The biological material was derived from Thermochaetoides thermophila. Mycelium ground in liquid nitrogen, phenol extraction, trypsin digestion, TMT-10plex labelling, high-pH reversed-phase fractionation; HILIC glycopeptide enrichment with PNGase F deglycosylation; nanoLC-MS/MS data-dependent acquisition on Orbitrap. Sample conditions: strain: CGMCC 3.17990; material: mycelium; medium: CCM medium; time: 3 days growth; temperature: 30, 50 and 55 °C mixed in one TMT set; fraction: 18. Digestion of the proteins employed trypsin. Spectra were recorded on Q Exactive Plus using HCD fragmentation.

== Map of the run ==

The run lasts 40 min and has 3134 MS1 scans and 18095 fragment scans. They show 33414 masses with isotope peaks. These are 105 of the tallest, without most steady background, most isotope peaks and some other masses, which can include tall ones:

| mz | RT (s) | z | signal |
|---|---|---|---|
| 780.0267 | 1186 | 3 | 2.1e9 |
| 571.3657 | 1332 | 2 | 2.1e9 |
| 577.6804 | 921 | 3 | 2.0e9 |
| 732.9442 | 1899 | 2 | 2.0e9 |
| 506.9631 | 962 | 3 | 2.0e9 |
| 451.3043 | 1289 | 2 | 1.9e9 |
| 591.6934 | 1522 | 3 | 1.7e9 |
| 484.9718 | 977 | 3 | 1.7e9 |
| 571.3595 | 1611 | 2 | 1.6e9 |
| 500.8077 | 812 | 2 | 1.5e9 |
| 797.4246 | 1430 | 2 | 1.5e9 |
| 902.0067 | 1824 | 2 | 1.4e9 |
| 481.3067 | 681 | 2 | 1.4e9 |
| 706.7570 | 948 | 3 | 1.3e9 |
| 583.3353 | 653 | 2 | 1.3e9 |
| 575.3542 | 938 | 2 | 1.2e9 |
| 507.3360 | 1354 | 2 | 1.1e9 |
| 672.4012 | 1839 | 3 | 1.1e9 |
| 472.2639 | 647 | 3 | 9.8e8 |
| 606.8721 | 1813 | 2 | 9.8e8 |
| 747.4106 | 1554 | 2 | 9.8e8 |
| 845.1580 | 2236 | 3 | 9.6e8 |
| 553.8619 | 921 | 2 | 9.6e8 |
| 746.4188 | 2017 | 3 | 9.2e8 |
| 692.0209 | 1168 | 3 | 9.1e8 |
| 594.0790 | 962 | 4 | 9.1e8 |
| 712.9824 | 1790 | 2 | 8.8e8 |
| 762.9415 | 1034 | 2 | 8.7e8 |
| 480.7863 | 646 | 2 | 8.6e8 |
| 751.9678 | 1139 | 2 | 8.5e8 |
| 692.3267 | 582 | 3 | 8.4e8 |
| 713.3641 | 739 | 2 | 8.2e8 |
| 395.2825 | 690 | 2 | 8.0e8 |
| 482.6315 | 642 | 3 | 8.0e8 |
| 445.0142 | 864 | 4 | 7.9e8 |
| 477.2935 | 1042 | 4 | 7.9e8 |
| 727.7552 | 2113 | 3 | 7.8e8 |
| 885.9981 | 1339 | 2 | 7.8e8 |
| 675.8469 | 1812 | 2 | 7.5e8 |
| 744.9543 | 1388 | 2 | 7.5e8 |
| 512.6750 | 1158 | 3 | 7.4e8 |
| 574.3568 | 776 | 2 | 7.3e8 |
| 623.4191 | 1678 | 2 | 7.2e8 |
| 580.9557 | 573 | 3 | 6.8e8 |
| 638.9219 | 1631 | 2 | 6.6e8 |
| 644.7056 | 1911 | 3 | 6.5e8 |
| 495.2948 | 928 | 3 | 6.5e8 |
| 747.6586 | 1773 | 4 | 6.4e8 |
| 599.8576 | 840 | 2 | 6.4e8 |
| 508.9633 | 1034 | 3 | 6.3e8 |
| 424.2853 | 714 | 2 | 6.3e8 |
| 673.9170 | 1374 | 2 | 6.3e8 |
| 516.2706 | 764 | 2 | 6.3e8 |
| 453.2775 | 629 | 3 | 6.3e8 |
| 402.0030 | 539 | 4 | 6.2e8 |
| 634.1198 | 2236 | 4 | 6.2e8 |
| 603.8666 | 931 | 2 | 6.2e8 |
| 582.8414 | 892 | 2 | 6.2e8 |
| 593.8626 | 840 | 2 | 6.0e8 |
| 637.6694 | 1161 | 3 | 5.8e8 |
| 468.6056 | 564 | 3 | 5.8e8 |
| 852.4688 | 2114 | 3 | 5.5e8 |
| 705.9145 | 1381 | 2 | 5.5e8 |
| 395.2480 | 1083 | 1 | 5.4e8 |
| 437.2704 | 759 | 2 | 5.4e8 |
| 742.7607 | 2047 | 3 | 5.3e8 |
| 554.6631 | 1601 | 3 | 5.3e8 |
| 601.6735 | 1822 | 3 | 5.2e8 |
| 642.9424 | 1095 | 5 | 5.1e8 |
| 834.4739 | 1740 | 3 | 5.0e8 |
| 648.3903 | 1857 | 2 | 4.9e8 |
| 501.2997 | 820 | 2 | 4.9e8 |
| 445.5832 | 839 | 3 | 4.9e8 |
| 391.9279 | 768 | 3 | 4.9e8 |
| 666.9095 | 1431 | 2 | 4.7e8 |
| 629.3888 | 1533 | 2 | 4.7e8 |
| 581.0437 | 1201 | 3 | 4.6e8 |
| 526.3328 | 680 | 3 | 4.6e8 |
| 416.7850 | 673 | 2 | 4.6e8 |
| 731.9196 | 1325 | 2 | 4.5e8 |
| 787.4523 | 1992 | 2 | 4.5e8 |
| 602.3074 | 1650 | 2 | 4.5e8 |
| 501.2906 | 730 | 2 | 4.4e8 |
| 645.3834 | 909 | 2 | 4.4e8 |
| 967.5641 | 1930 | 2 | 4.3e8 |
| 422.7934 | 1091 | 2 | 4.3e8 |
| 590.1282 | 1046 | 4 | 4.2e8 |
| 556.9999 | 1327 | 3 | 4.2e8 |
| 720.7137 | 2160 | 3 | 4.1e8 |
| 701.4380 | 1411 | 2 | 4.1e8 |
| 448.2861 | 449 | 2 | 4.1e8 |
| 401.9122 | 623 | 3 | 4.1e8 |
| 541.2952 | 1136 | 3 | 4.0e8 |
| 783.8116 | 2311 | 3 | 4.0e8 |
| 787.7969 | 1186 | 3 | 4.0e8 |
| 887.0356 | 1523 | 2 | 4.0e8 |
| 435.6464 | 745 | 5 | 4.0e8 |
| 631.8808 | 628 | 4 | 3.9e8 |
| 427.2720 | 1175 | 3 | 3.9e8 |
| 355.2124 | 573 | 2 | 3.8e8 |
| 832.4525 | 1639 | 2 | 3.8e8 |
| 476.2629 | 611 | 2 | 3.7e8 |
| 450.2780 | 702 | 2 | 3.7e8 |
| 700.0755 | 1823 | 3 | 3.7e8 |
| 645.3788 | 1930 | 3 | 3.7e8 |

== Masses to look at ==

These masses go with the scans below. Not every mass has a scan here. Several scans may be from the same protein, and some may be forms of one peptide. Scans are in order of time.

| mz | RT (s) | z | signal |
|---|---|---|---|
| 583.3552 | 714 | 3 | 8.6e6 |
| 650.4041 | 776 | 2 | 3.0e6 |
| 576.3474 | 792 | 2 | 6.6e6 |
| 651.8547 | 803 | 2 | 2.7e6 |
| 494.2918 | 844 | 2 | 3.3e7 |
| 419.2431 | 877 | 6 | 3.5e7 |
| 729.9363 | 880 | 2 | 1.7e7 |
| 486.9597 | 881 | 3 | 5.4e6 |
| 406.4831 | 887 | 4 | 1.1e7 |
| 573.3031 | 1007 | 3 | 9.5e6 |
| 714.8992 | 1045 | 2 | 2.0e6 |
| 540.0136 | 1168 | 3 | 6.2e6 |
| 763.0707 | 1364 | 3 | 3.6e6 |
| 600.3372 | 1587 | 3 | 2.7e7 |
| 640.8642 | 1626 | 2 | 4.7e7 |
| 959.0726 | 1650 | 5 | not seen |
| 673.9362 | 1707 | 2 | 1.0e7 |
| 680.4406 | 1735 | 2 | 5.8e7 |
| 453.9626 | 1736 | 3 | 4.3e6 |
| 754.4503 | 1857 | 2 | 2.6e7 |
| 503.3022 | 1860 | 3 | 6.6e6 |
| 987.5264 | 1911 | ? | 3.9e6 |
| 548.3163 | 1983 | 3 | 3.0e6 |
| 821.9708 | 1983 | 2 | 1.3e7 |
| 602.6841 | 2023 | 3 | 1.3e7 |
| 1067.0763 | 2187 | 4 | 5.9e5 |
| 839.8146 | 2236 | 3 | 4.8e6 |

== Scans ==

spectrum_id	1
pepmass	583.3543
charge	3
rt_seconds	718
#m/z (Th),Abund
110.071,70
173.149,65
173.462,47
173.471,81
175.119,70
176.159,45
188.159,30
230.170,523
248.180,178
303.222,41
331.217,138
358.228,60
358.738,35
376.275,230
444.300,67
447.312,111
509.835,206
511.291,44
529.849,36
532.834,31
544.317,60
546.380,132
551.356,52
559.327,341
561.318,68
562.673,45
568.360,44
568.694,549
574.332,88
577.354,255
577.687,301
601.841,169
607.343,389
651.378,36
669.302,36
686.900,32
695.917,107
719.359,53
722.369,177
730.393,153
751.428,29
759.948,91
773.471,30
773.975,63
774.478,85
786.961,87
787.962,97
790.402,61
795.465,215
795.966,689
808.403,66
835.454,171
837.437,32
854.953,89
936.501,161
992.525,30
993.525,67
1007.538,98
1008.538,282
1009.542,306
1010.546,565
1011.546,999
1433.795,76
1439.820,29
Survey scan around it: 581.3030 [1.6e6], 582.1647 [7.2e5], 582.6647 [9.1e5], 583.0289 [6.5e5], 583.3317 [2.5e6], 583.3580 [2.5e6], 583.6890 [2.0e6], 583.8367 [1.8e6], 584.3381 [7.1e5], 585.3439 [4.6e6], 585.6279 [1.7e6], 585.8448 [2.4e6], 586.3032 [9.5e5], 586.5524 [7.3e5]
Labelled peaks: 230.170 is tag ion | 358.228 is b1 | 376.275 is y1 | 447.312 is y2 | 509.835 is y5++ | 546.380 is y3 | 577.354 is prec-H2O+++ | 577.687 is prec-H2O+++ M+1 | 601.841 is b7++ | 651.378 is b8++ | 686.900 is b9++ | 695.917 is y9++ | 730.393 is b5
Rank 1: (+229.16)-QGVTDK(+229.16)DVAK(+229.16) (99%)
Source protein: Dipeptidase (CTHT_0029230, G0S835, Chaetomium thermophilum)

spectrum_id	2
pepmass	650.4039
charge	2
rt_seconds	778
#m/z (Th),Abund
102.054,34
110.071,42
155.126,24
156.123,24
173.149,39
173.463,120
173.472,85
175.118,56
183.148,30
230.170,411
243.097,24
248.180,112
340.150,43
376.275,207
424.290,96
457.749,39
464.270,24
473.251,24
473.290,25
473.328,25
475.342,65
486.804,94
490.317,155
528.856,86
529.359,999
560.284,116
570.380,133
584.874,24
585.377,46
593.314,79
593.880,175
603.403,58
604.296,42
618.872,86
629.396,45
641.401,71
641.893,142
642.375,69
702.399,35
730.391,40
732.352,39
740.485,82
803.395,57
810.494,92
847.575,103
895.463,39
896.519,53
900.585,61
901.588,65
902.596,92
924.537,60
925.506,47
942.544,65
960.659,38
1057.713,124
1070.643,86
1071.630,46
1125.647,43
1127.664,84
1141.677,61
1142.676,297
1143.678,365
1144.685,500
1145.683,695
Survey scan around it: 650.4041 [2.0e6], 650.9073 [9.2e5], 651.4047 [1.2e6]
Labelled peaks: 102.054 is immonium E | 230.170 is tag ion | 243.097 is b2 | 340.150 is b3 | 376.275 is y1 | 473.290 is y2-NH3 | 490.317 is y2 | 529.359 is y5++ | 584.874 is y6-H2O++ | 593.880 is y6++ | 641.401 is prec-H2O++ | 641.893 is prec-NH3++ | 810.494 is b5 | 847.575 is y3 | 924.537 is b6 | 960.659 is y4 | 1057.713 is y5
Rank 1: (+42.01)-AEPIK(+229.16)NK(+229.16) (99%)
Source protein: Putative nucleosome assembly protein (CTHT_0028090, G0S7G8, Chaetomium thermophilum)
Another precursor seems to contribute: (+229.16)-NTDGLPPK(+229.16), charge 2, m/z 650.39; its peaks: 473.328 is y2 | 560.284 is b3 | 570.380 is y3 | 730.391 is b5 | 740.485 is y5

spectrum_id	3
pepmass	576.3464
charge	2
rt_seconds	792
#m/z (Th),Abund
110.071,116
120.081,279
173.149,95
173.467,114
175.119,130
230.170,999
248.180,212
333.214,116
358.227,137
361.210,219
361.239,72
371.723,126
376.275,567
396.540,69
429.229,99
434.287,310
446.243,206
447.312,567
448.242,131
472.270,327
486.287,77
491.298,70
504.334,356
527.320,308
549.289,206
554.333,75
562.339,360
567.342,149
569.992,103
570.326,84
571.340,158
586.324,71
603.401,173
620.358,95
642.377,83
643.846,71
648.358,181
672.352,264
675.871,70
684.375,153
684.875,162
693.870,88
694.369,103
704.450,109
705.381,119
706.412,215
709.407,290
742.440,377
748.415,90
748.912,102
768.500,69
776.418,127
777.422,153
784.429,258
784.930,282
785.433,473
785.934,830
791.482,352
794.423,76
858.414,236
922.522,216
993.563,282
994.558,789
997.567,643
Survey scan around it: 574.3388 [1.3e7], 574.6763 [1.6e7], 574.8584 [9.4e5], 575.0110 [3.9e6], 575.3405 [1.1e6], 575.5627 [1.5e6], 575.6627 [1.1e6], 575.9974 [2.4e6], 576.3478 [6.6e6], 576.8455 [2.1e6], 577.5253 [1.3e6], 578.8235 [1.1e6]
Labelled peaks: 230.170 is tag ion | 333.214 is a1 | 361.210 is b1 | 376.275 is y1 | 447.312 is y2 | 448.242 is b2 | 504.334 is y3 | 549.289 is b3 | 567.342 is prec-H2O++ | 603.401 is y4 | 620.358 is a4 | 648.358 is b4 | 704.450 is y5 | 705.381 is b5 | 776.418 is b6 | 791.482 is y6
Rank 1: (+229.16)-MSTVGAK(+229.16) (99%)
Source protein: Transcriptional activator HAP2 (CTHT_0003560, G0RZN2, Chaetomium thermophilum)

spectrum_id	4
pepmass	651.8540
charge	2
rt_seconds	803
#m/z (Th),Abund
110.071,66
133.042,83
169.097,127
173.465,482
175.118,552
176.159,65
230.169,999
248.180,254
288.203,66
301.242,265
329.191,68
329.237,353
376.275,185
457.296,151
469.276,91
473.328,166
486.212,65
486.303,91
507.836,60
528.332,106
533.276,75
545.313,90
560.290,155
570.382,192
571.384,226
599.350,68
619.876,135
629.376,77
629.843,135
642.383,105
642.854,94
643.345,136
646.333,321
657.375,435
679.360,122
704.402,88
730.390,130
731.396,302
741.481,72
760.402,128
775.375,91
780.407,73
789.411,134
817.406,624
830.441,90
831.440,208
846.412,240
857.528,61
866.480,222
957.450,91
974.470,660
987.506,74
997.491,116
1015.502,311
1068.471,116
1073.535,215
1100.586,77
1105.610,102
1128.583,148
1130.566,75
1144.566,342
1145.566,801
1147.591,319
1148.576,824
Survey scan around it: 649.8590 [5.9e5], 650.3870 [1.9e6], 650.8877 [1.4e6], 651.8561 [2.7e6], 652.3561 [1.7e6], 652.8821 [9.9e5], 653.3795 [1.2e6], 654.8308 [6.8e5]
Labelled peaks: 133.042 is immonium C(cam) | 175.118 is y1 | 230.169 is tag ion | 288.203 is y2 | 301.242 is a1 | 329.237 is b1 | 457.296 is b2 | 469.276 is y4-NH3 | 486.303 is y4 | 528.332 is b3 | 629.376 is a4 | 642.854 is prec-H2O++ | 643.345 is prec-NH3++ | 646.333 is y5 | 657.375 is b4 | 775.375 is y6 | 789.411 is a5 | 817.406 is b5 | 846.412 is y7 | 957.450 is y8-NH3 | 974.470 is y8 | 987.506 is a7 | 997.491 is b7-H2O | 1015.502 is b7 | 1128.583 is b8
Rank 1: (+229.16)-VQAEC(+57.02)PTLR (99%)
Source protein: CCHC-type domain-containing protein (CTHT_0047210, G0S9U5, Chaetomium thermophilum)

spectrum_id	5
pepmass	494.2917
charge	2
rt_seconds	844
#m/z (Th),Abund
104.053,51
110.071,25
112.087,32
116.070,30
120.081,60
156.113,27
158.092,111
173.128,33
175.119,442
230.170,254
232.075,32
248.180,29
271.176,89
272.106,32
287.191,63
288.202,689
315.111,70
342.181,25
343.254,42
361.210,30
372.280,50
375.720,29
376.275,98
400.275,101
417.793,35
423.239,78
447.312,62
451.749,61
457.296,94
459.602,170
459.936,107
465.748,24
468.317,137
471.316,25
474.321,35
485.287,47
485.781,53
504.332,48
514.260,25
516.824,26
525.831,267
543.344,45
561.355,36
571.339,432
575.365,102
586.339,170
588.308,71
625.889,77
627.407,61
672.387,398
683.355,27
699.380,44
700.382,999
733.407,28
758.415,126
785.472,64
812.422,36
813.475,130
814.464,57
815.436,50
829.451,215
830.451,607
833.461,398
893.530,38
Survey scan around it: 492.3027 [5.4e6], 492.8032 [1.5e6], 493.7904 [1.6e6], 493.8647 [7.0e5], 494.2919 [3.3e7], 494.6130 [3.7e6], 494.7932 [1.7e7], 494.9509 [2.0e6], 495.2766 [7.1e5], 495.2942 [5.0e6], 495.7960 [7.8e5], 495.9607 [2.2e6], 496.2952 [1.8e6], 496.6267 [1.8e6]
Labelled peaks: 112.087 is immonium R-NH3 | 158.092 is y1-NH3 | 175.119 is y1 | 230.170 is tag ion | 271.176 is y2-NH3 | 287.191 is b1 | 288.202 is y2 | 372.280 is a2 | 400.275 is b2 | 457.296 is b3 | 485.287 is prec-H2O++ | 485.781 is prec-NH3++ | 514.260 is y4-NH3 | 543.344 is a4 | 571.339 is b4 | 588.308 is y5 | 672.387 is a5 | 683.355 is b5-NH3 | 700.382 is b5
Rank 1: (+229.16)-GLGNELR (99%)
Source protein: Maintenance of telomere capping protein 1 (CTHT_0074470, G0SI47, Chaetomium thermophilum)

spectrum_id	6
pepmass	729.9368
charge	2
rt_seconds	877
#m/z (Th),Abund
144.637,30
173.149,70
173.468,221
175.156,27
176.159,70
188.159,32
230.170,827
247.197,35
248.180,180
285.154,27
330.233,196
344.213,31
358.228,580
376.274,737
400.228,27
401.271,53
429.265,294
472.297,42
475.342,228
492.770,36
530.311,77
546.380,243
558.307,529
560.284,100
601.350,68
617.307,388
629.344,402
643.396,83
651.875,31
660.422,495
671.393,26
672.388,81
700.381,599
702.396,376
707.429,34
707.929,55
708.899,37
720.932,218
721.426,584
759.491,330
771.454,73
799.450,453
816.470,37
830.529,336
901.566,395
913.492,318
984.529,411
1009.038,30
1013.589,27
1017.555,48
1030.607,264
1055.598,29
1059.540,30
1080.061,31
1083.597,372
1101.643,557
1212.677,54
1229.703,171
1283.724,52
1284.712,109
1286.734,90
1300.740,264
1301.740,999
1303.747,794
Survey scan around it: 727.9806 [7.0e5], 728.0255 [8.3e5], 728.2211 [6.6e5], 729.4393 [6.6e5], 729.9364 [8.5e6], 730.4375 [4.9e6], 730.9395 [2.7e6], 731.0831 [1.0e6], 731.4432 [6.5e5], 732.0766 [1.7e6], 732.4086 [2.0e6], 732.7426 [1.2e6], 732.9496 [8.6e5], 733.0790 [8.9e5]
Labelled peaks: 230.170 is tag ion | 285.154 is internal AVN | 330.233 is a1 | 358.228 is b1 | 376.274 is y1 | 401.271 is a2 | 429.265 is b2 | 475.342 is y2 | 530.311 is a3 | 546.380 is y3 | 558.307 is b3 | 601.350 is a4 | 629.344 is b4 | 643.396 is y4-NH3 | 660.422 is y4 | 672.388 is a5 | 700.381 is b5 | 720.932 is prec-H2O++ | 721.426 is prec-NH3++ | 759.491 is y5 | 771.454 is a6 | 799.450 is b6 | 830.529 is y6 | 901.566 is y7 | 913.492 is b7 | 984.529 is b8 | 1013.589 is y8-NH3 | 1030.607 is y8 | 1055.598 is a9 | 1083.597 is b9 | 1101.643 is y9
Rank 1: (+229.16)-QAEAAVNAVK(+229.16) (99%)
Source protein: Maintenance of telomere capping protein 1 (CTHT_0074470, G0SI47, Chaetomium thermophilum)

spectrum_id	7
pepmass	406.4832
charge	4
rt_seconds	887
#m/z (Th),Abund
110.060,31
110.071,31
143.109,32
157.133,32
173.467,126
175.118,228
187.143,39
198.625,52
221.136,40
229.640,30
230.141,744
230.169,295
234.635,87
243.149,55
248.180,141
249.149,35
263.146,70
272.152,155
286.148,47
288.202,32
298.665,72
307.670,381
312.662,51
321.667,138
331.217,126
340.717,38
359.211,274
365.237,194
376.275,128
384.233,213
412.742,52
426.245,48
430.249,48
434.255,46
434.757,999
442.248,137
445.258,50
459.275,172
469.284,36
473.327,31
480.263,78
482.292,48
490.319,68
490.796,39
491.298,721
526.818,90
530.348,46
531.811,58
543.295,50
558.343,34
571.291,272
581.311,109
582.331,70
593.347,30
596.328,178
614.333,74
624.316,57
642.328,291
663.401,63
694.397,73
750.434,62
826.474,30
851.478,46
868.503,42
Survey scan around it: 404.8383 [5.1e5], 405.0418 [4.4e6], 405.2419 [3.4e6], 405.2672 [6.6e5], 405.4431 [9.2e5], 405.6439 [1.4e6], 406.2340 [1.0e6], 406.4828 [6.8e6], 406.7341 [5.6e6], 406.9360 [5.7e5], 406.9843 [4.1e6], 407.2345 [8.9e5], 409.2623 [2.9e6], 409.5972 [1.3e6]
Labelled peaks: 110.071 is immonium H | 230.169 is tag ion | 376.275 is y1 | 426.245 is y5-NH3++ | 434.757 is y5++ | 442.248 is b2 | 491.298 is y6++ | 526.818 is y7++ | 543.295 is a3 | 571.291 is b3 | 582.331 is y8-H2O++ | 614.333 is a4 | 624.316 is b4-H2O | 642.328 is b4 | 851.478 is y5-NH3 | 868.503 is y5
Rank 1: (+229.16)-DPEAIQNHLK(+229.16) (30%)
Source protein: Quinate repressor protein (CTHT_0047950, G0SAV7, Chaetomium thermophilum), if the peptide is right

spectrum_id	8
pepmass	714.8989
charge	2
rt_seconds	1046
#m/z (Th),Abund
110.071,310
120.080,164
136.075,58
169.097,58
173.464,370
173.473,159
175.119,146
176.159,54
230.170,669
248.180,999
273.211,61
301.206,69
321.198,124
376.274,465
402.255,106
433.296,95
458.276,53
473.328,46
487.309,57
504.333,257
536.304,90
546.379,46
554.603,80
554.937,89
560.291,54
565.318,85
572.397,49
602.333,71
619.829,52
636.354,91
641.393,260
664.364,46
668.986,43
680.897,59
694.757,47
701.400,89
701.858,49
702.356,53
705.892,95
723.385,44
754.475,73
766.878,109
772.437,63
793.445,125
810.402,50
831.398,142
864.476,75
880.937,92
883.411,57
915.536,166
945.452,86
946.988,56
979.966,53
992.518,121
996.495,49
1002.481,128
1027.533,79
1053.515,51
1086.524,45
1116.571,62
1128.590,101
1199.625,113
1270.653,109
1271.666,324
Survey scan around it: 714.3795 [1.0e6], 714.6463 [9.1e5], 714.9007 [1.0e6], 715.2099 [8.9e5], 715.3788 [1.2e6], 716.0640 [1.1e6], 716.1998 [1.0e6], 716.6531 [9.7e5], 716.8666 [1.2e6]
Labelled peaks: 136.075 is immonium Y | 230.170 is tag ion | 273.211 is a1 | 301.206 is b1 | 376.274 is y1 | 402.255 is b2 | 433.296 is y2 | 546.379 is y3 | 565.318 is b3 | 636.354 is b4 | 705.892 is prec-H2O++ | 723.385 is b5 | 793.445 is y5 | 864.476 is y6 | 883.411 is b6 | 996.495 is b7 | 1027.533 is y7 | 1053.515 is b8 | 1128.590 is y8
Rank 1: (+229.16)-ATYASC(+57.02)LGK(+229.16) (99%)
Source protein: non-specific serine/threonine protein kinase (CTHT_0034670, G0S6E9, Chaetomium thermophilum)

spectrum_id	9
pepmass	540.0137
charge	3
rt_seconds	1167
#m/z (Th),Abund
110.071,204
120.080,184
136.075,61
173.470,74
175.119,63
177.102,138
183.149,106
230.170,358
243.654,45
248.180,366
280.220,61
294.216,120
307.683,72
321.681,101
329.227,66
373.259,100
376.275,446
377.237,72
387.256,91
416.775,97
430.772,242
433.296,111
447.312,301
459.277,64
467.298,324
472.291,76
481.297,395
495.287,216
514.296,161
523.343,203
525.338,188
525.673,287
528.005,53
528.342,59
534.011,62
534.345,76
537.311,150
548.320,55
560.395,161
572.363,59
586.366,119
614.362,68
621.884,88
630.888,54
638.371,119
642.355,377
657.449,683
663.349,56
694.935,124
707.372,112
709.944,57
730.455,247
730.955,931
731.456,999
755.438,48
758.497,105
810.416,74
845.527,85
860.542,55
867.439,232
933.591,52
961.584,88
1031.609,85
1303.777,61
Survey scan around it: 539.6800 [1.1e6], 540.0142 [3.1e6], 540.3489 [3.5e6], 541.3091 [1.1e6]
Labelled peaks: 230.170 is tag ion | 294.216 is b1++ | 329.227 is y4++ | 376.275 is y1 | 387.256 is b2++ | 430.772 is b3++ | 447.312 is y2 | 472.291 is b4-H2O++ | 481.297 is b4++ | 534.011 is prec-H2O+++ | 534.345 is prec-H2O+++ M+1 | 560.395 is y3 | 586.366 is b6++ | 621.884 is b7++ | 657.449 is y4 | 758.497 is y5 | 845.527 is y6 | 860.542 is b3 | 933.591 is a4 | 961.584 is b4 | 1031.609 is y7
Rank 1: (+229.16)-K(+229.16)WSTPLAK(+229.16) (99%)
Source protein: Protein arginine methyltransferase NDUFAF7 (CTHT_0070890, G0SFH9, Chaetomium thermophilum)

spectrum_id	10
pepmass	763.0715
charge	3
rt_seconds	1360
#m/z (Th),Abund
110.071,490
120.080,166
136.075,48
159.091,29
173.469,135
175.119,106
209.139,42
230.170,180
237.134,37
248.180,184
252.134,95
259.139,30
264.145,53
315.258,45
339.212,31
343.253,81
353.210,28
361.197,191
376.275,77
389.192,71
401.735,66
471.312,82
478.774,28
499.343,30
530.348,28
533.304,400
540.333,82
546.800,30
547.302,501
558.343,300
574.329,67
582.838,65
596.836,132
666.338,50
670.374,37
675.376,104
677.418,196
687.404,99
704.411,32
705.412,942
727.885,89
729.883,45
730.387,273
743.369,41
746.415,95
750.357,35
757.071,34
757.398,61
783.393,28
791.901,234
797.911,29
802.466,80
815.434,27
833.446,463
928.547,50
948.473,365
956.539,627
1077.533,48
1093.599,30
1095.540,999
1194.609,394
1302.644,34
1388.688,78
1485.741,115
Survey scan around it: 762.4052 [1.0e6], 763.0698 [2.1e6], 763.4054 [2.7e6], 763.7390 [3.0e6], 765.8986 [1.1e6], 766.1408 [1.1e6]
Labelled peaks: 110.071 is immonium H | 120.080 is immonium F | 175.119 is y1 | 209.139 is internal HV-CO | 230.170 is tag ion | 237.134 is internal HV | 252.134 is internal PPG | 259.139 is y2-NH3 | 315.258 is a1 | 343.253 is b1 | 389.192 is internal PPGH | 471.312 is b2 | 530.348 is a3 | 540.333 is b3-H2O | 547.302 is b8++ | 558.343 is b3 | 574.329 is y5 | 596.836 is b9++ | 666.338 is y12++ | 670.374 is b10++ | 675.376 is y6 | 677.418 is a4 | 687.404 is b4-H2O | 705.412 is b4 | 727.885 is b11++ | 743.369 is y14++ | 746.415 is y7 | 757.071 is prec-H2O+++ | 757.398 is prec-NH3+++ | 783.393 is y15-NH3++ | 791.901 is y15++ | 797.911 is b13-H2O++ | 802.466 is b5 | 815.434 is y8-H2O | 833.446 is y8 | 928.547 is a7 | 948.473 is y9 | 956.539 is b7 | 1077.533 is y10-H2O | 1093.599 is b8 | 1095.540 is y10 | 1194.609 is y11 | 1388.688 is y13 | 1485.741 is y14
Rank 1: (+229.16)-IQSFPPGHVFDSATGQITR (99%)
Source protein: asparagine synthase (glutamine-hydrolyzing) (CTHT_0063130, G0SEB2, Chaetomium thermophilum)

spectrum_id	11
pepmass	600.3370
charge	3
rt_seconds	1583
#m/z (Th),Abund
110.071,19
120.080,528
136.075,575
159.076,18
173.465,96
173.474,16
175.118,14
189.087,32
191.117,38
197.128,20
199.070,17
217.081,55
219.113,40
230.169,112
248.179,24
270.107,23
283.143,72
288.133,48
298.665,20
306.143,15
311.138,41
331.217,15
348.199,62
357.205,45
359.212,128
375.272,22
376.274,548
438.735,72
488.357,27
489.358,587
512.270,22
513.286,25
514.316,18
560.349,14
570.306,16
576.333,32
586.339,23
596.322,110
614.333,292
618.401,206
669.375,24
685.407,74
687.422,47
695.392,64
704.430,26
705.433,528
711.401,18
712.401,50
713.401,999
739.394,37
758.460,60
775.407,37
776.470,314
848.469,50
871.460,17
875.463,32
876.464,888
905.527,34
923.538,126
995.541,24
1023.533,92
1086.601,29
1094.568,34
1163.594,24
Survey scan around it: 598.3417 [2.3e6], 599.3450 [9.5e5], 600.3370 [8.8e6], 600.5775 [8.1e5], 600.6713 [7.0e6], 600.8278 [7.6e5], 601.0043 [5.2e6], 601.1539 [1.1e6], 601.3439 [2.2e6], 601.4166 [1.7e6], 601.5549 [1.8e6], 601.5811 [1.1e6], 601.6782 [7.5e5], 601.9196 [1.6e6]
Labelled peaks: 120.080 is immonium F | 136.075 is immonium Y | 159.076 is internal GT | 189.087 is internal SE-CO | 191.117 is internal FA-CO | 199.070 is internal SE-H2O | 217.081 is internal SE | 219.113 is internal FA | 230.169 is tag ion | 283.143 is internal YF-CO | 288.133 is internal FAS-H2O | 306.143 is internal FAS | 311.138 is internal YF | 331.217 is a1 | 359.212 is b1 | 376.274 is y1 | 489.358 is y2 | 513.286 is b3 | 586.339 is a4 | 596.322 is b4-H2O | 614.333 is b4 | 618.401 is y3 | 685.407 is a5 | 687.422 is y4-H2O | 695.392 is b5-H2O | 705.433 is y4 | 713.401 is b5 | 758.460 is y5-H2O | 776.470 is y5 | 848.469 is a6 | 876.464 is b6 | 905.527 is y6-H2O | 923.538 is y6 | 995.541 is a7 | 1023.533 is b7 | 1086.601 is y7 | 1094.568 is b8 | 1163.594 is b9-H2O
Rank 1: (+229.16)-EPGTVYFASELK(+229.16) (99%)
Source protein: asparagine synthase (glutamine-hydrolyzing) (CTHT_0063130, G0SEB2, Chaetomium thermophilum)

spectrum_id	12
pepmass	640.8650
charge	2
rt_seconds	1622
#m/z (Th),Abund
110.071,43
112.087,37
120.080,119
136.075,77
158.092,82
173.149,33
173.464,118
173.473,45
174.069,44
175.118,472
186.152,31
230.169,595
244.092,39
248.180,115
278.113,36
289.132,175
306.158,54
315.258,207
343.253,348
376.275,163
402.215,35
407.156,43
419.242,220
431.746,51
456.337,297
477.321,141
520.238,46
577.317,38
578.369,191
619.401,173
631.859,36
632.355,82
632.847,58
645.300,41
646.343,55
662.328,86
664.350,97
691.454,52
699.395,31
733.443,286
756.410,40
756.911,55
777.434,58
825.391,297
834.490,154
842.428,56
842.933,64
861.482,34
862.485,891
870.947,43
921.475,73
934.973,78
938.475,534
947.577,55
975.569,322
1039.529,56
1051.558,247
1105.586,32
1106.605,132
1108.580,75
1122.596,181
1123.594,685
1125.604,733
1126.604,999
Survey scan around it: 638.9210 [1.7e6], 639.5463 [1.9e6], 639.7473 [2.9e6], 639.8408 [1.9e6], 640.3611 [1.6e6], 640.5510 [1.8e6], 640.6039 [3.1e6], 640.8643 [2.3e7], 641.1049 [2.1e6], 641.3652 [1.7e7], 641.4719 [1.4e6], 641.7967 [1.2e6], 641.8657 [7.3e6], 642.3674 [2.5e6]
Labelled peaks: 112.087 is immonium R-NH3 | 136.075 is immonium Y | 158.092 is y1-NH3 | 175.118 is y1 | 230.169 is tag ion | 244.092 is internal NE | 278.113 is internal YN | 289.132 is y2-NH3 | 306.158 is y2 | 315.258 is a1 | 343.253 is b1 | 402.215 is y3-NH3 | 407.156 is internal YNE | 419.242 is y3 | 456.337 is b2 | 520.238 is internal IYNE | 619.401 is b3 | 631.859 is prec-H2O++ | 632.355 is prec-NH3++ | 645.300 is y5-NH3 | 662.328 is y5 | 733.443 is b4 | 825.391 is y6 | 834.490 is a5 | 862.485 is b5 | 938.475 is y7 | 947.577 is a6 | 975.569 is b6 | 1106.605 is b7
Rank 1: (+229.16)-LIYNEIMR (99%)
Source protein: Mitogen-activated protein kinase (CTHT_0048470, G0SB08, Chaetomium thermophilum)
Another precursor seems to contribute: (+229.16)-EAFSLFDK(+229.16)DGDGQITTK(+229.16), charge 4, m/z 640.60; its peaks: 376.275 is y1 | 477.321 is y2 | 577.317 is b3 | 578.369 is y3 | 664.350 is b4 | 691.454 is y4 | 777.434 is b5 | 1039.529 is b7

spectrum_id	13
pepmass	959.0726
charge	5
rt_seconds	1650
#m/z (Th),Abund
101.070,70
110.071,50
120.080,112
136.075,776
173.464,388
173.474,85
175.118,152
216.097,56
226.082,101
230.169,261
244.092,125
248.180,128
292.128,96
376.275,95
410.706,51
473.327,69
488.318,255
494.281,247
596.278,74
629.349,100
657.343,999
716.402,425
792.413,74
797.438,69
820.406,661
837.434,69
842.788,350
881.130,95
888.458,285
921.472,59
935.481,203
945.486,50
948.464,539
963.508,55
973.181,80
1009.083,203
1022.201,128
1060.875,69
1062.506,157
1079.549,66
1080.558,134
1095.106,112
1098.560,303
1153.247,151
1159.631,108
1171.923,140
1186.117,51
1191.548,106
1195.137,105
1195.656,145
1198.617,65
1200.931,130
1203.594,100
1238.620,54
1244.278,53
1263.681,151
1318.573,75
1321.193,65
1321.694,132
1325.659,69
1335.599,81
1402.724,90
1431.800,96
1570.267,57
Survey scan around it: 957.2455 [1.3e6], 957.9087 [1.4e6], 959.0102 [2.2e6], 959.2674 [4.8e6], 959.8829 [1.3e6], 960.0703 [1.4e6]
Labelled peaks: 101.070 is immonium Q | 110.071 is immonium H | 120.080 is immonium F | 136.075 is immonium Y | 175.118 is y1 | 216.097 is internal NE-CO | 226.082 is internal NE-H2O | 230.169 is tag ion | 244.092 is internal NE | 292.128 is internal YQ | 488.318 is y4 | 494.281 is b2 | 629.349 is a3 | 657.343 is b3 | 716.402 is y10++ | 792.413 is a4 | 820.406 is b4 | 842.788 is y18+++ | 881.130 is y19+++ | 888.458 is y8 | 935.481 is y20+++ | 948.464 is b5 | 973.181 is y21+++ | 1009.083 is y13++ | 1022.201 is y22+++ | 1062.506 is b6 | 1079.549 is y24+++ | 1095.106 is y15++ | 1098.560 is y25+++ | 1159.631 is y16++ | 1171.923 is y27+++ | 1191.548 is b7 | 1195.137 is y17++ | 1200.931 is y28+++ | 1263.681 is y18++ | 1318.573 is b9-NH3 | 1321.193 is y19++ | 1321.694 is y19++ M+1 | 1335.599 is b9 | 1402.724 is y20++ | 1431.800 is y10
Rank 1: (+229.16)-TYYYQNESGYGGDFIYDHAEGDK(+229.16)IDWK(+229.16)PGMDLTVR (99%)
Source protein: Putative nucleosome assembly protein (CTHT_0028090, G0S7G8, Chaetomium thermophilum)

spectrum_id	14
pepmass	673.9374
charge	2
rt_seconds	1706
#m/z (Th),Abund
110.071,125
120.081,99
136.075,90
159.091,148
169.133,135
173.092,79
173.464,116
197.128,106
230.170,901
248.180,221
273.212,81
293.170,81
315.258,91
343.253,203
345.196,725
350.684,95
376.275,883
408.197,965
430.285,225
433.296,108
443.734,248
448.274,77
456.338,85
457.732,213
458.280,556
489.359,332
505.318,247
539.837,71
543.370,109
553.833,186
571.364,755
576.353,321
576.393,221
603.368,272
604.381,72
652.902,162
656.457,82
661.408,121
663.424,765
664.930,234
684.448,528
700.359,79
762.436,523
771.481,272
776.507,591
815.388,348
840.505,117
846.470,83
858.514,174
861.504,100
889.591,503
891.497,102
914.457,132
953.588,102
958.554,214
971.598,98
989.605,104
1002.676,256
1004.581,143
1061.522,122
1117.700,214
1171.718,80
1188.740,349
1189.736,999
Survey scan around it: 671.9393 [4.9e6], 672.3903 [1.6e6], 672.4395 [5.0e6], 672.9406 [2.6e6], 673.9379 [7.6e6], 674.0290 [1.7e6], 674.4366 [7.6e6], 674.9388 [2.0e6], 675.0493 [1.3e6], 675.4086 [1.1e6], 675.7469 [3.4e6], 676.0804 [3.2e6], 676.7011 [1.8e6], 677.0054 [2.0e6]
Labelled peaks: 230.170 is tag ion | 345.196 is b1 | 376.275 is y1 | 430.285 is a2 | 458.280 is b2 | 489.359 is y2 | 543.370 is a3 | 571.364 is b3 | 576.393 is y3 | 656.457 is a4 | 663.424 is y4 | 664.930 is prec-H2O++ | 684.448 is b4 | 771.481 is b5 | 776.507 is y5 | 840.505 is b6-H2O | 858.514 is b6 | 889.591 is y6 | 953.588 is b7-H2O | 971.598 is b7 | 1002.676 is y7
Rank 1: (+229.16)-DILLSSLK(+229.16) (99%)
Source protein: Uncharacterized protein (CTHT_0026960, G0S6V0, Chaetomium thermophilum)

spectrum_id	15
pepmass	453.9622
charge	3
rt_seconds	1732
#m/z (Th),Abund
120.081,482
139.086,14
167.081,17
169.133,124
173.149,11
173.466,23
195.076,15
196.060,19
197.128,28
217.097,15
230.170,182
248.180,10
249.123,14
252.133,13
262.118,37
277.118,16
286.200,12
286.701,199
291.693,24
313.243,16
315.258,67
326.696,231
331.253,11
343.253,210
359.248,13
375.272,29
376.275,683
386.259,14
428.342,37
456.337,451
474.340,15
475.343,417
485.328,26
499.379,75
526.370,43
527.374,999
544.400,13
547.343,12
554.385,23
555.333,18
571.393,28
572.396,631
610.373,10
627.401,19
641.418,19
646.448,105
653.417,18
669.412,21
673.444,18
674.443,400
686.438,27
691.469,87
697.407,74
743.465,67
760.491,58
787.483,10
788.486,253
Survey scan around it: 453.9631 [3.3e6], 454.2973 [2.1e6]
Labelled peaks: 120.081 is immonium F | 169.133 is internal PV-CO | 197.128 is internal PV | 230.170 is tag ion | 262.118 is internal FN | 286.701 is y3++ | 315.258 is a1 | 343.253 is b1 | 359.248 is y1-NH3 | 376.275 is y1 | 428.342 is a2 | 456.337 is b2 | 475.343 is y2 | 499.379 is a3 | 527.374 is b3 | 554.385 is y3-H2O | 572.396 is y3 | 646.448 is a4 | 669.412 is y4-NH3 | 674.443 is b4 | 686.438 is y4 | 760.491 is a5 | 788.486 is b5
Rank 1: (+229.16)-LLAFNPVK(+229.16) (99%)
Source protein: Mitogen-activated protein kinase (CTHT_0048470, G0SB08, Chaetomium thermophilum)

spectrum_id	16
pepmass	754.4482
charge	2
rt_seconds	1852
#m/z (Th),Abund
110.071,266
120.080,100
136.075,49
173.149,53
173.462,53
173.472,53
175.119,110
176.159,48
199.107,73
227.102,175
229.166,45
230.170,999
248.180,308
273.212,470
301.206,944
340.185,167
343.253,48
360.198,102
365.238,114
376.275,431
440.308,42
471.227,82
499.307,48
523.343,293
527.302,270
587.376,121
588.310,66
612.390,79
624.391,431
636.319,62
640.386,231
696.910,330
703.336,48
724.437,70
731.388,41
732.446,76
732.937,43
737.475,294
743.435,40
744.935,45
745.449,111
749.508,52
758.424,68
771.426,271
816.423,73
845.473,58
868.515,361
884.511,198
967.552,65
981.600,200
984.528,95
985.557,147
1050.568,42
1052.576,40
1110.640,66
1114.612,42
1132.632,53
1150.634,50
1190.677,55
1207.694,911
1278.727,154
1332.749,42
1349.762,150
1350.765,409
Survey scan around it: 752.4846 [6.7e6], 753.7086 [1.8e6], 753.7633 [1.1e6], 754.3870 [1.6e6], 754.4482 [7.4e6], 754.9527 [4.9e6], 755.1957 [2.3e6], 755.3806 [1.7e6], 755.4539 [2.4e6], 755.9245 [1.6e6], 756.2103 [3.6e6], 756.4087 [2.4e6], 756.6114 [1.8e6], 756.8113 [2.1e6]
Labelled peaks: 120.080 is immonium F | 199.107 is internal PE-CO | 227.102 is internal PE | 230.170 is tag ion | 273.212 is a1 | 301.206 is b1 | 340.185 is internal PEI | 376.275 is y1 | 471.227 is internal PEIM | 499.307 is a3 | 523.343 is y2 | 527.302 is b3 | 612.390 is a4 | 624.391 is y3 | 640.386 is b4 | 737.475 is y4 | 743.435 is a5 | 745.449 is prec-H2O++ | 771.426 is b5 | 868.515 is y5 | 884.511 is b6 | 967.552 is b7-H2O | 981.600 is y6 | 985.557 is b7 | 1110.640 is y7 | 1114.612 is b8-H2O | 1132.632 is b8 | 1190.677 is y8-NH3 | 1207.694 is y8
Rank 1: (+229.16)-APEIMLTFK(+229.16) (99%)
Source protein: Mitogen-activated protein kinase (CTHT_0048470, G0SB08, Chaetomium thermophilum)

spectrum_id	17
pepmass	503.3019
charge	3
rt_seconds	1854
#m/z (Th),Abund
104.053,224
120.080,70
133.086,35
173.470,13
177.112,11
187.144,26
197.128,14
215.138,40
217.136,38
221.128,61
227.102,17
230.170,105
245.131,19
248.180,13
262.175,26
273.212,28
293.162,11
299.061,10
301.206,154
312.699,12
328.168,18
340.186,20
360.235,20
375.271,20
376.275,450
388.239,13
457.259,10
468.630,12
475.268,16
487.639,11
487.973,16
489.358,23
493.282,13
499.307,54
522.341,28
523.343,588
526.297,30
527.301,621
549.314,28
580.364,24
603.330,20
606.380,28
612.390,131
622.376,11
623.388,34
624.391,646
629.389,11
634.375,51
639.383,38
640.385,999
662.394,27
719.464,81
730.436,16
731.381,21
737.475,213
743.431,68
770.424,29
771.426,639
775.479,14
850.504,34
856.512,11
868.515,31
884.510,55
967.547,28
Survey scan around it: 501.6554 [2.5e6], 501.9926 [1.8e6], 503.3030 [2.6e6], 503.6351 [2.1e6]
Same neutral mass as scan 16, at another charge and at about the same time. Recurring here: scan 16's b4, b5, b6, y1, y2, y3, y4 and y5.
Labelled peaks: 104.053 is immonium M | 120.080 is immonium F | 187.144 is internal LT-CO | 197.128 is internal LT-H2O | 215.138 is internal LT | 217.136 is internal IM-CO | 227.102 is internal PE | 230.170 is tag ion | 245.131 is internal IM | 262.175 is y2++ | 273.212 is a1 | 301.206 is b1 | 312.699 is y3++ | 340.186 is internal PEI | 360.235 is y4-H2O++ | 376.275 is y1 | 499.307 is a3 | 523.343 is y2 | 527.301 is b3 | 606.380 is y3-H2O | 612.390 is a4 | 622.376 is b4-H2O | 624.391 is y3 | 640.385 is b4 | 719.464 is y4-H2O | 737.475 is y4 | 743.431 is a5 | 771.426 is b5 | 850.504 is y5-H2O | 856.512 is a6 | 868.515 is y5 | 884.510 is b6 | 967.547 is b7-H2O
Rank 1: (+229.16)-APEIMLTFK(+229.16) (99%)
Source protein: Mitogen-activated protein kinase (CTHT_0048470, G0SB08, Chaetomium thermophilum)

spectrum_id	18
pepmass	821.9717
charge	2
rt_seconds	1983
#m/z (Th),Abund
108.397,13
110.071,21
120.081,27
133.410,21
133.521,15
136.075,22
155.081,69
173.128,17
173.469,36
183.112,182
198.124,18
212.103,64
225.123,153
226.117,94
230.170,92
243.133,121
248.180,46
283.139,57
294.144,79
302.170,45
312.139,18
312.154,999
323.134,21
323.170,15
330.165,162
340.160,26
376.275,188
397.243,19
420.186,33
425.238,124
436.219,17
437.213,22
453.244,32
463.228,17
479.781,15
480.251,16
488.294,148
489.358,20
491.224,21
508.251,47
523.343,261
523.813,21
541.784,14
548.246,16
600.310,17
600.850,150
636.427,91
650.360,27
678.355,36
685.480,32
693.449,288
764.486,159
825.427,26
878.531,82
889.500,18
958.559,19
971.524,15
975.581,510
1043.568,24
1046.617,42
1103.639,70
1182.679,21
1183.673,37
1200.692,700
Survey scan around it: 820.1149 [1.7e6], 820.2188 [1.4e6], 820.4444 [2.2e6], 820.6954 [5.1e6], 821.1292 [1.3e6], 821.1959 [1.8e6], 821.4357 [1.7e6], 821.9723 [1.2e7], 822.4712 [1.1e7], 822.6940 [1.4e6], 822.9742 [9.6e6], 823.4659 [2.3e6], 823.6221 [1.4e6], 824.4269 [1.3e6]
Labelled peaks: 120.081 is immonium F | 155.081 is internal PG | 212.103 is internal PN | 225.123 is b2-H2O | 226.117 is internal PGA | 230.170 is tag ion | 243.133 is b2 | 283.139 is internal APN | 302.170 is a3 | 312.154 is b3-H2O | 323.170 is internal PGAP | 330.165 is b3 | 340.160 is internal GAPN | 376.275 is y1 | 425.238 is b4-H2O | 437.213 is internal PGAPN | 453.244 is internal PNAGL | 479.781 is y7-NH3++ | 488.294 is y7++ | 508.251 is internal PGAPNA | 523.343 is y2 | 523.813 is y8++ | 600.310 is internal PNAGLF | 600.850 is y10++ | 636.427 is y3 | 693.449 is y4 | 764.486 is y5 | 878.531 is y6 | 958.559 is y7-NH3 | 975.581 is y7 | 1046.617 is y8 | 1103.639 is y9 | 1183.673 is y10-NH3 | 1200.692 is y10
Rank 1: (+42.01)-SLSIPGAPNAGLFK(+229.16) (99%)
Source protein: T-complex protein 1 subunit theta-like protein (CTHT_0026160, G0S6B5, Chaetomium thermophilum)

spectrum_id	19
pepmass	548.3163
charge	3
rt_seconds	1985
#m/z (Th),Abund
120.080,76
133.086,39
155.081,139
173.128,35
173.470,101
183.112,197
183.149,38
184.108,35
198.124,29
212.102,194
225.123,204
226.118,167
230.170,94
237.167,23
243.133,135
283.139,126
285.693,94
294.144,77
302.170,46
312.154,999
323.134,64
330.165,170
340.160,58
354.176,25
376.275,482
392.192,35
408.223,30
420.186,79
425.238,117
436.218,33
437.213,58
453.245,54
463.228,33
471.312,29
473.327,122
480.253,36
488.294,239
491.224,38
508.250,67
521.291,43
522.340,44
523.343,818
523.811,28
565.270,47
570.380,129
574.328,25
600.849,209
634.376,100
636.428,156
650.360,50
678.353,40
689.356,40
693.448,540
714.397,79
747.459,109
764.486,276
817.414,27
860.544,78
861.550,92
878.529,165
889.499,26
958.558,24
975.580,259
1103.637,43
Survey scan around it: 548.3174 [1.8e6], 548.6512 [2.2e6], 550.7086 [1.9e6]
The same neutral mass as scan 18, at another charge and at about the same time. Recurring here: that scan's y4, y5, y6, y7, y7++, y8++, y9 and y10++.
Labelled peaks: 120.080 is immonium F | 155.081 is internal PG | 184.108 is internal PN-CO | 212.102 is internal PN | 225.123 is b2-H2O | 226.118 is internal PGA | 230.170 is tag ion | 243.133 is b2 | 283.139 is internal APN | 302.170 is a3 | 312.154 is b3-H2O | 330.165 is b3 | 340.160 is internal GAPN | 354.176 is internal APNA | 376.275 is y1 | 425.238 is b4-H2O | 437.213 is internal PGAPN | 453.245 is internal PNAGL | 488.294 is y7++ | 508.250 is internal PGAPNA | 523.343 is y2 | 523.811 is y8++ | 600.849 is y10++ | 636.428 is y3 | 693.448 is y4 | 747.459 is y5-NH3 | 764.486 is y5 | 878.529 is y6 | 958.558 is y7-NH3 | 975.580 is y7 | 1103.637 is y9
Rank 1: (+42.01)-SLSIPGAPNAGLFK(+229.16) (99%)
Source protein: T-complex protein 1 subunit theta-like protein (CTHT_0026160, G0S6B5, Chaetomium thermophilum)

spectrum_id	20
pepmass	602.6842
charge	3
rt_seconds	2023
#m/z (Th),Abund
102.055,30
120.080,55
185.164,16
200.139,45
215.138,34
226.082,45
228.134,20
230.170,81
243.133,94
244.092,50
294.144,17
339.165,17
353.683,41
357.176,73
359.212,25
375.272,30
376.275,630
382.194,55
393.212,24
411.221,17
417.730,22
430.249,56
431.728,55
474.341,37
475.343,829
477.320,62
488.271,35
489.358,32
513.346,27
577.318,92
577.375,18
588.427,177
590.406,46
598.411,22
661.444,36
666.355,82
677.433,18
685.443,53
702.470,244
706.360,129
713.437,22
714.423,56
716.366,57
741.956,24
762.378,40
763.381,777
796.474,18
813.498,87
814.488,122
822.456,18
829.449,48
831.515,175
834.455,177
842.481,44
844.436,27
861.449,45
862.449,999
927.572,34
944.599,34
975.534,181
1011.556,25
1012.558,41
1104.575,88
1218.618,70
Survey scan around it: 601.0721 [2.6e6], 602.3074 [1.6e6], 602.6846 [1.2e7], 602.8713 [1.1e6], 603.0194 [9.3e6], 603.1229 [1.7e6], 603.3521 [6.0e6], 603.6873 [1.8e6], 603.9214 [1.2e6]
Labelled peaks: 102.055 is immonium E | 120.080 is immonium F | 200.139 is internal NL-CO | 215.138 is internal IE-CO | 226.082 is internal EN-H2O | 228.134 is internal NL | 230.170 is tag ion | 243.133 is internal IE | 244.092 is internal EN | 339.165 is internal IEN-H2O | 357.176 is internal IEN | 359.212 is b1 | 376.275 is y1 | 430.249 is b2 | 475.343 is y2 | 577.318 is b3 | 588.427 is y3 | 685.443 is y4-NH3 | 702.470 is y4 | 706.360 is b4 | 763.381 is b5 | 813.498 is y5-H2O | 814.488 is y5-NH3 | 831.515 is y5 | 834.455 is a6 | 844.436 is b6-H2O | 862.449 is b6 | 927.572 is y6-NH3 | 944.599 is y6 | 975.534 is b7 | 1104.575 is b8 | 1218.618 is b9
Rank 1: (+229.16)-EAFEGVIENLVK(+229.16) (99%)
Source protein: Uncharacterized protein (CTHT_0054380, G0SBQ2, Chaetomium thermophilum)

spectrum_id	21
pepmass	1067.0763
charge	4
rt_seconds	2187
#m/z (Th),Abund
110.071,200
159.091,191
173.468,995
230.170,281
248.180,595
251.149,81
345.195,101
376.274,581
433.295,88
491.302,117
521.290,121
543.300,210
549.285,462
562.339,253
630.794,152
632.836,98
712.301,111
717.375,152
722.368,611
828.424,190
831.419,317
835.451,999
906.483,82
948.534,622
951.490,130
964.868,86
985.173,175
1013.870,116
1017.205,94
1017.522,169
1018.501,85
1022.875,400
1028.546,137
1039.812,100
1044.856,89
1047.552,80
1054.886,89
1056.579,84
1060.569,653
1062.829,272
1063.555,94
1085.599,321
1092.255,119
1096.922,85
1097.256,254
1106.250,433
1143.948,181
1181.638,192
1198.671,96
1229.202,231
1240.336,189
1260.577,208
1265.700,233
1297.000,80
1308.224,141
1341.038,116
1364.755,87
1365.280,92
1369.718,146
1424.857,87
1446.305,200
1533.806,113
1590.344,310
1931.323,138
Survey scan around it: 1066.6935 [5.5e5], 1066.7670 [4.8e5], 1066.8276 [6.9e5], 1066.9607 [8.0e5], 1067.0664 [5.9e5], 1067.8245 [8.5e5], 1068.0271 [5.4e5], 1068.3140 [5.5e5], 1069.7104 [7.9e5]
Labelled peaks: none
Rank 1: no reliable match

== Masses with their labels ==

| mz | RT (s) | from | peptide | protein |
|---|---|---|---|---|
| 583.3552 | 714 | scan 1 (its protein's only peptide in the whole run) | (+229.16)-QGVTDK(+229.16)DVAK(+229.16) | Dipeptidase (G0S835) (rests on one peptide) |
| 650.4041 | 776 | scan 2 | (+42.01)-AEPIK(+229.16)NK(+229.16) | Putative nucleosome assembly protein (G0S7G8) |
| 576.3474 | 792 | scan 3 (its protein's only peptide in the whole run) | (+229.16)-MSTVGAK(+229.16) | Transcriptional activator HAP2 (G0RZN2) (rests on one peptide) |
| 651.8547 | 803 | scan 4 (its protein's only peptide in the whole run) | (+229.16)-VQAEC(+57.02)PTLR | CCHC-type domain-containing protein (G0S9U5) (rests on one peptide) |
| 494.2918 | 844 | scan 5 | (+229.16)-GLGNELR | Maintenance of telomere capping protein 1 (G0SI47) |
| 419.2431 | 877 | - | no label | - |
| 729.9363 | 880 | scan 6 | (+229.16)-QAEAAVNAVK(+229.16) | Maintenance of telomere capping protein 1 (G0SI47) |
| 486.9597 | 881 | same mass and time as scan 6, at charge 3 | (+229.16)-QAEAAVNAVK(+229.16) | Maintenance of telomere capping protein 1 (G0SI47) |
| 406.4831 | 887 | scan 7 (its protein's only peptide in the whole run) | (+229.16)-DPEAIQNHLK(+229.16) (only a guess) | Quinate repressor protein (G0SAV7), if the peptide is right (rests on one peptide) |
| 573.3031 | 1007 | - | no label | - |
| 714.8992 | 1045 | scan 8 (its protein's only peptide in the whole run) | (+229.16)-ATYASC(+57.02)LGK(+229.16) | non-specific serine/threonine protein kinase (G0S6E9) (rests on one peptide) |
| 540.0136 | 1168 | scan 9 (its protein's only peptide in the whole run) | (+229.16)-K(+229.16)WSTPLAK(+229.16) | Protein arginine methyltransferase NDUFAF7 (G0SFH9) (rests on one peptide) |
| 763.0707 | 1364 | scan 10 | (+229.16)-IQSFPPGHVFDSATGQITR | asparagine synthase (glutamine-hydrolyzing) (G0SEB2) |
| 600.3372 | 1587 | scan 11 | (+229.16)-EPGTVYFASELK(+229.16) | asparagine synthase (glutamine-hydrolyzing) (G0SEB2) |
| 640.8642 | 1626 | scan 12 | (+229.16)-LIYNEIMR | Mitogen-activated protein kinase (G0SB08) |
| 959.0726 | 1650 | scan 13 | (+229.16)-TYYYQNESGYGGDFIYDHAEGDK(+229.16)IDWK(+229.16)PGMDLTVR | Putative nucleosome assembly protein (G0S7G8) |
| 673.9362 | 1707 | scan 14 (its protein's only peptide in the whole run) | (+229.16)-DILLSSLK(+229.16) | Uncharacterized protein (G0S6V0) (rests on one peptide) |
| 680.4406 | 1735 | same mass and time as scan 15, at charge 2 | (+229.16)-LLAFNPVK(+229.16) | Mitogen-activated protein kinase (G0SB08) |
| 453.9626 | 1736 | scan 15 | (+229.16)-LLAFNPVK(+229.16) | Mitogen-activated protein kinase (G0SB08) |
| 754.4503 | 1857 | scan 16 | (+229.16)-APEIMLTFK(+229.16) | Mitogen-activated protein kinase (G0SB08) |
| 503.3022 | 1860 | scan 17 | (+229.16)-APEIMLTFK(+229.16) | Mitogen-activated protein kinase (G0SB08) |
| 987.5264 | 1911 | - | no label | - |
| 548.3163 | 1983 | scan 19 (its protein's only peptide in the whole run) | (+42.01)-SLSIPGAPNAGLFK(+229.16) | T-complex protein 1 subunit theta-like protein (G0S6B5) (rests on one peptide) |
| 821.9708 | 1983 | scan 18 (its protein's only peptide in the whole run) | (+42.01)-SLSIPGAPNAGLFK(+229.16) | T-complex protein 1 subunit theta-like protein (G0S6B5) (rests on one peptide) |
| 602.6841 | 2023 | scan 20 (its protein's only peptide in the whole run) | (+229.16)-EAFEGVIENLVK(+229.16) | Uncharacterized protein (G0SBQ2) (rests on one peptide) |
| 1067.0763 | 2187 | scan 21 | no label | - |
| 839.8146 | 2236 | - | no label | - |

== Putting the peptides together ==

- Scans 2 and 13: 2 peptides of Putative nucleosome assembly protein (CTHT_0028090, G0S7G8, Chaetomium thermophilum). These scans cover residues 2-8 and 242-276 of its 408 residues.
- Scans 5 and 6: 2 peptides of Maintenance of telomere capping protein 1 (CTHT_0074470, G0SI47, Chaetomium thermophilum). These scans cover residues 148-157 and 181-187 of its 512 residues.
- Scans 10 and 11: 2 peptides of asparagine synthase (glutamine-hydrolyzing) (CTHT_0063130, G0SEB2, Chaetomium thermophilum). These scans cover residues 144-155 and 164-182 of its 565 residues.
- Scans 12, 15, 16 and 17: 3 peptides of Mitogen-activated protein kinase (CTHT_0048470, G0SB08, Chaetomium thermophilum). These scans cover residues 191-199, 289-296 and 346-353 of its 353 residues.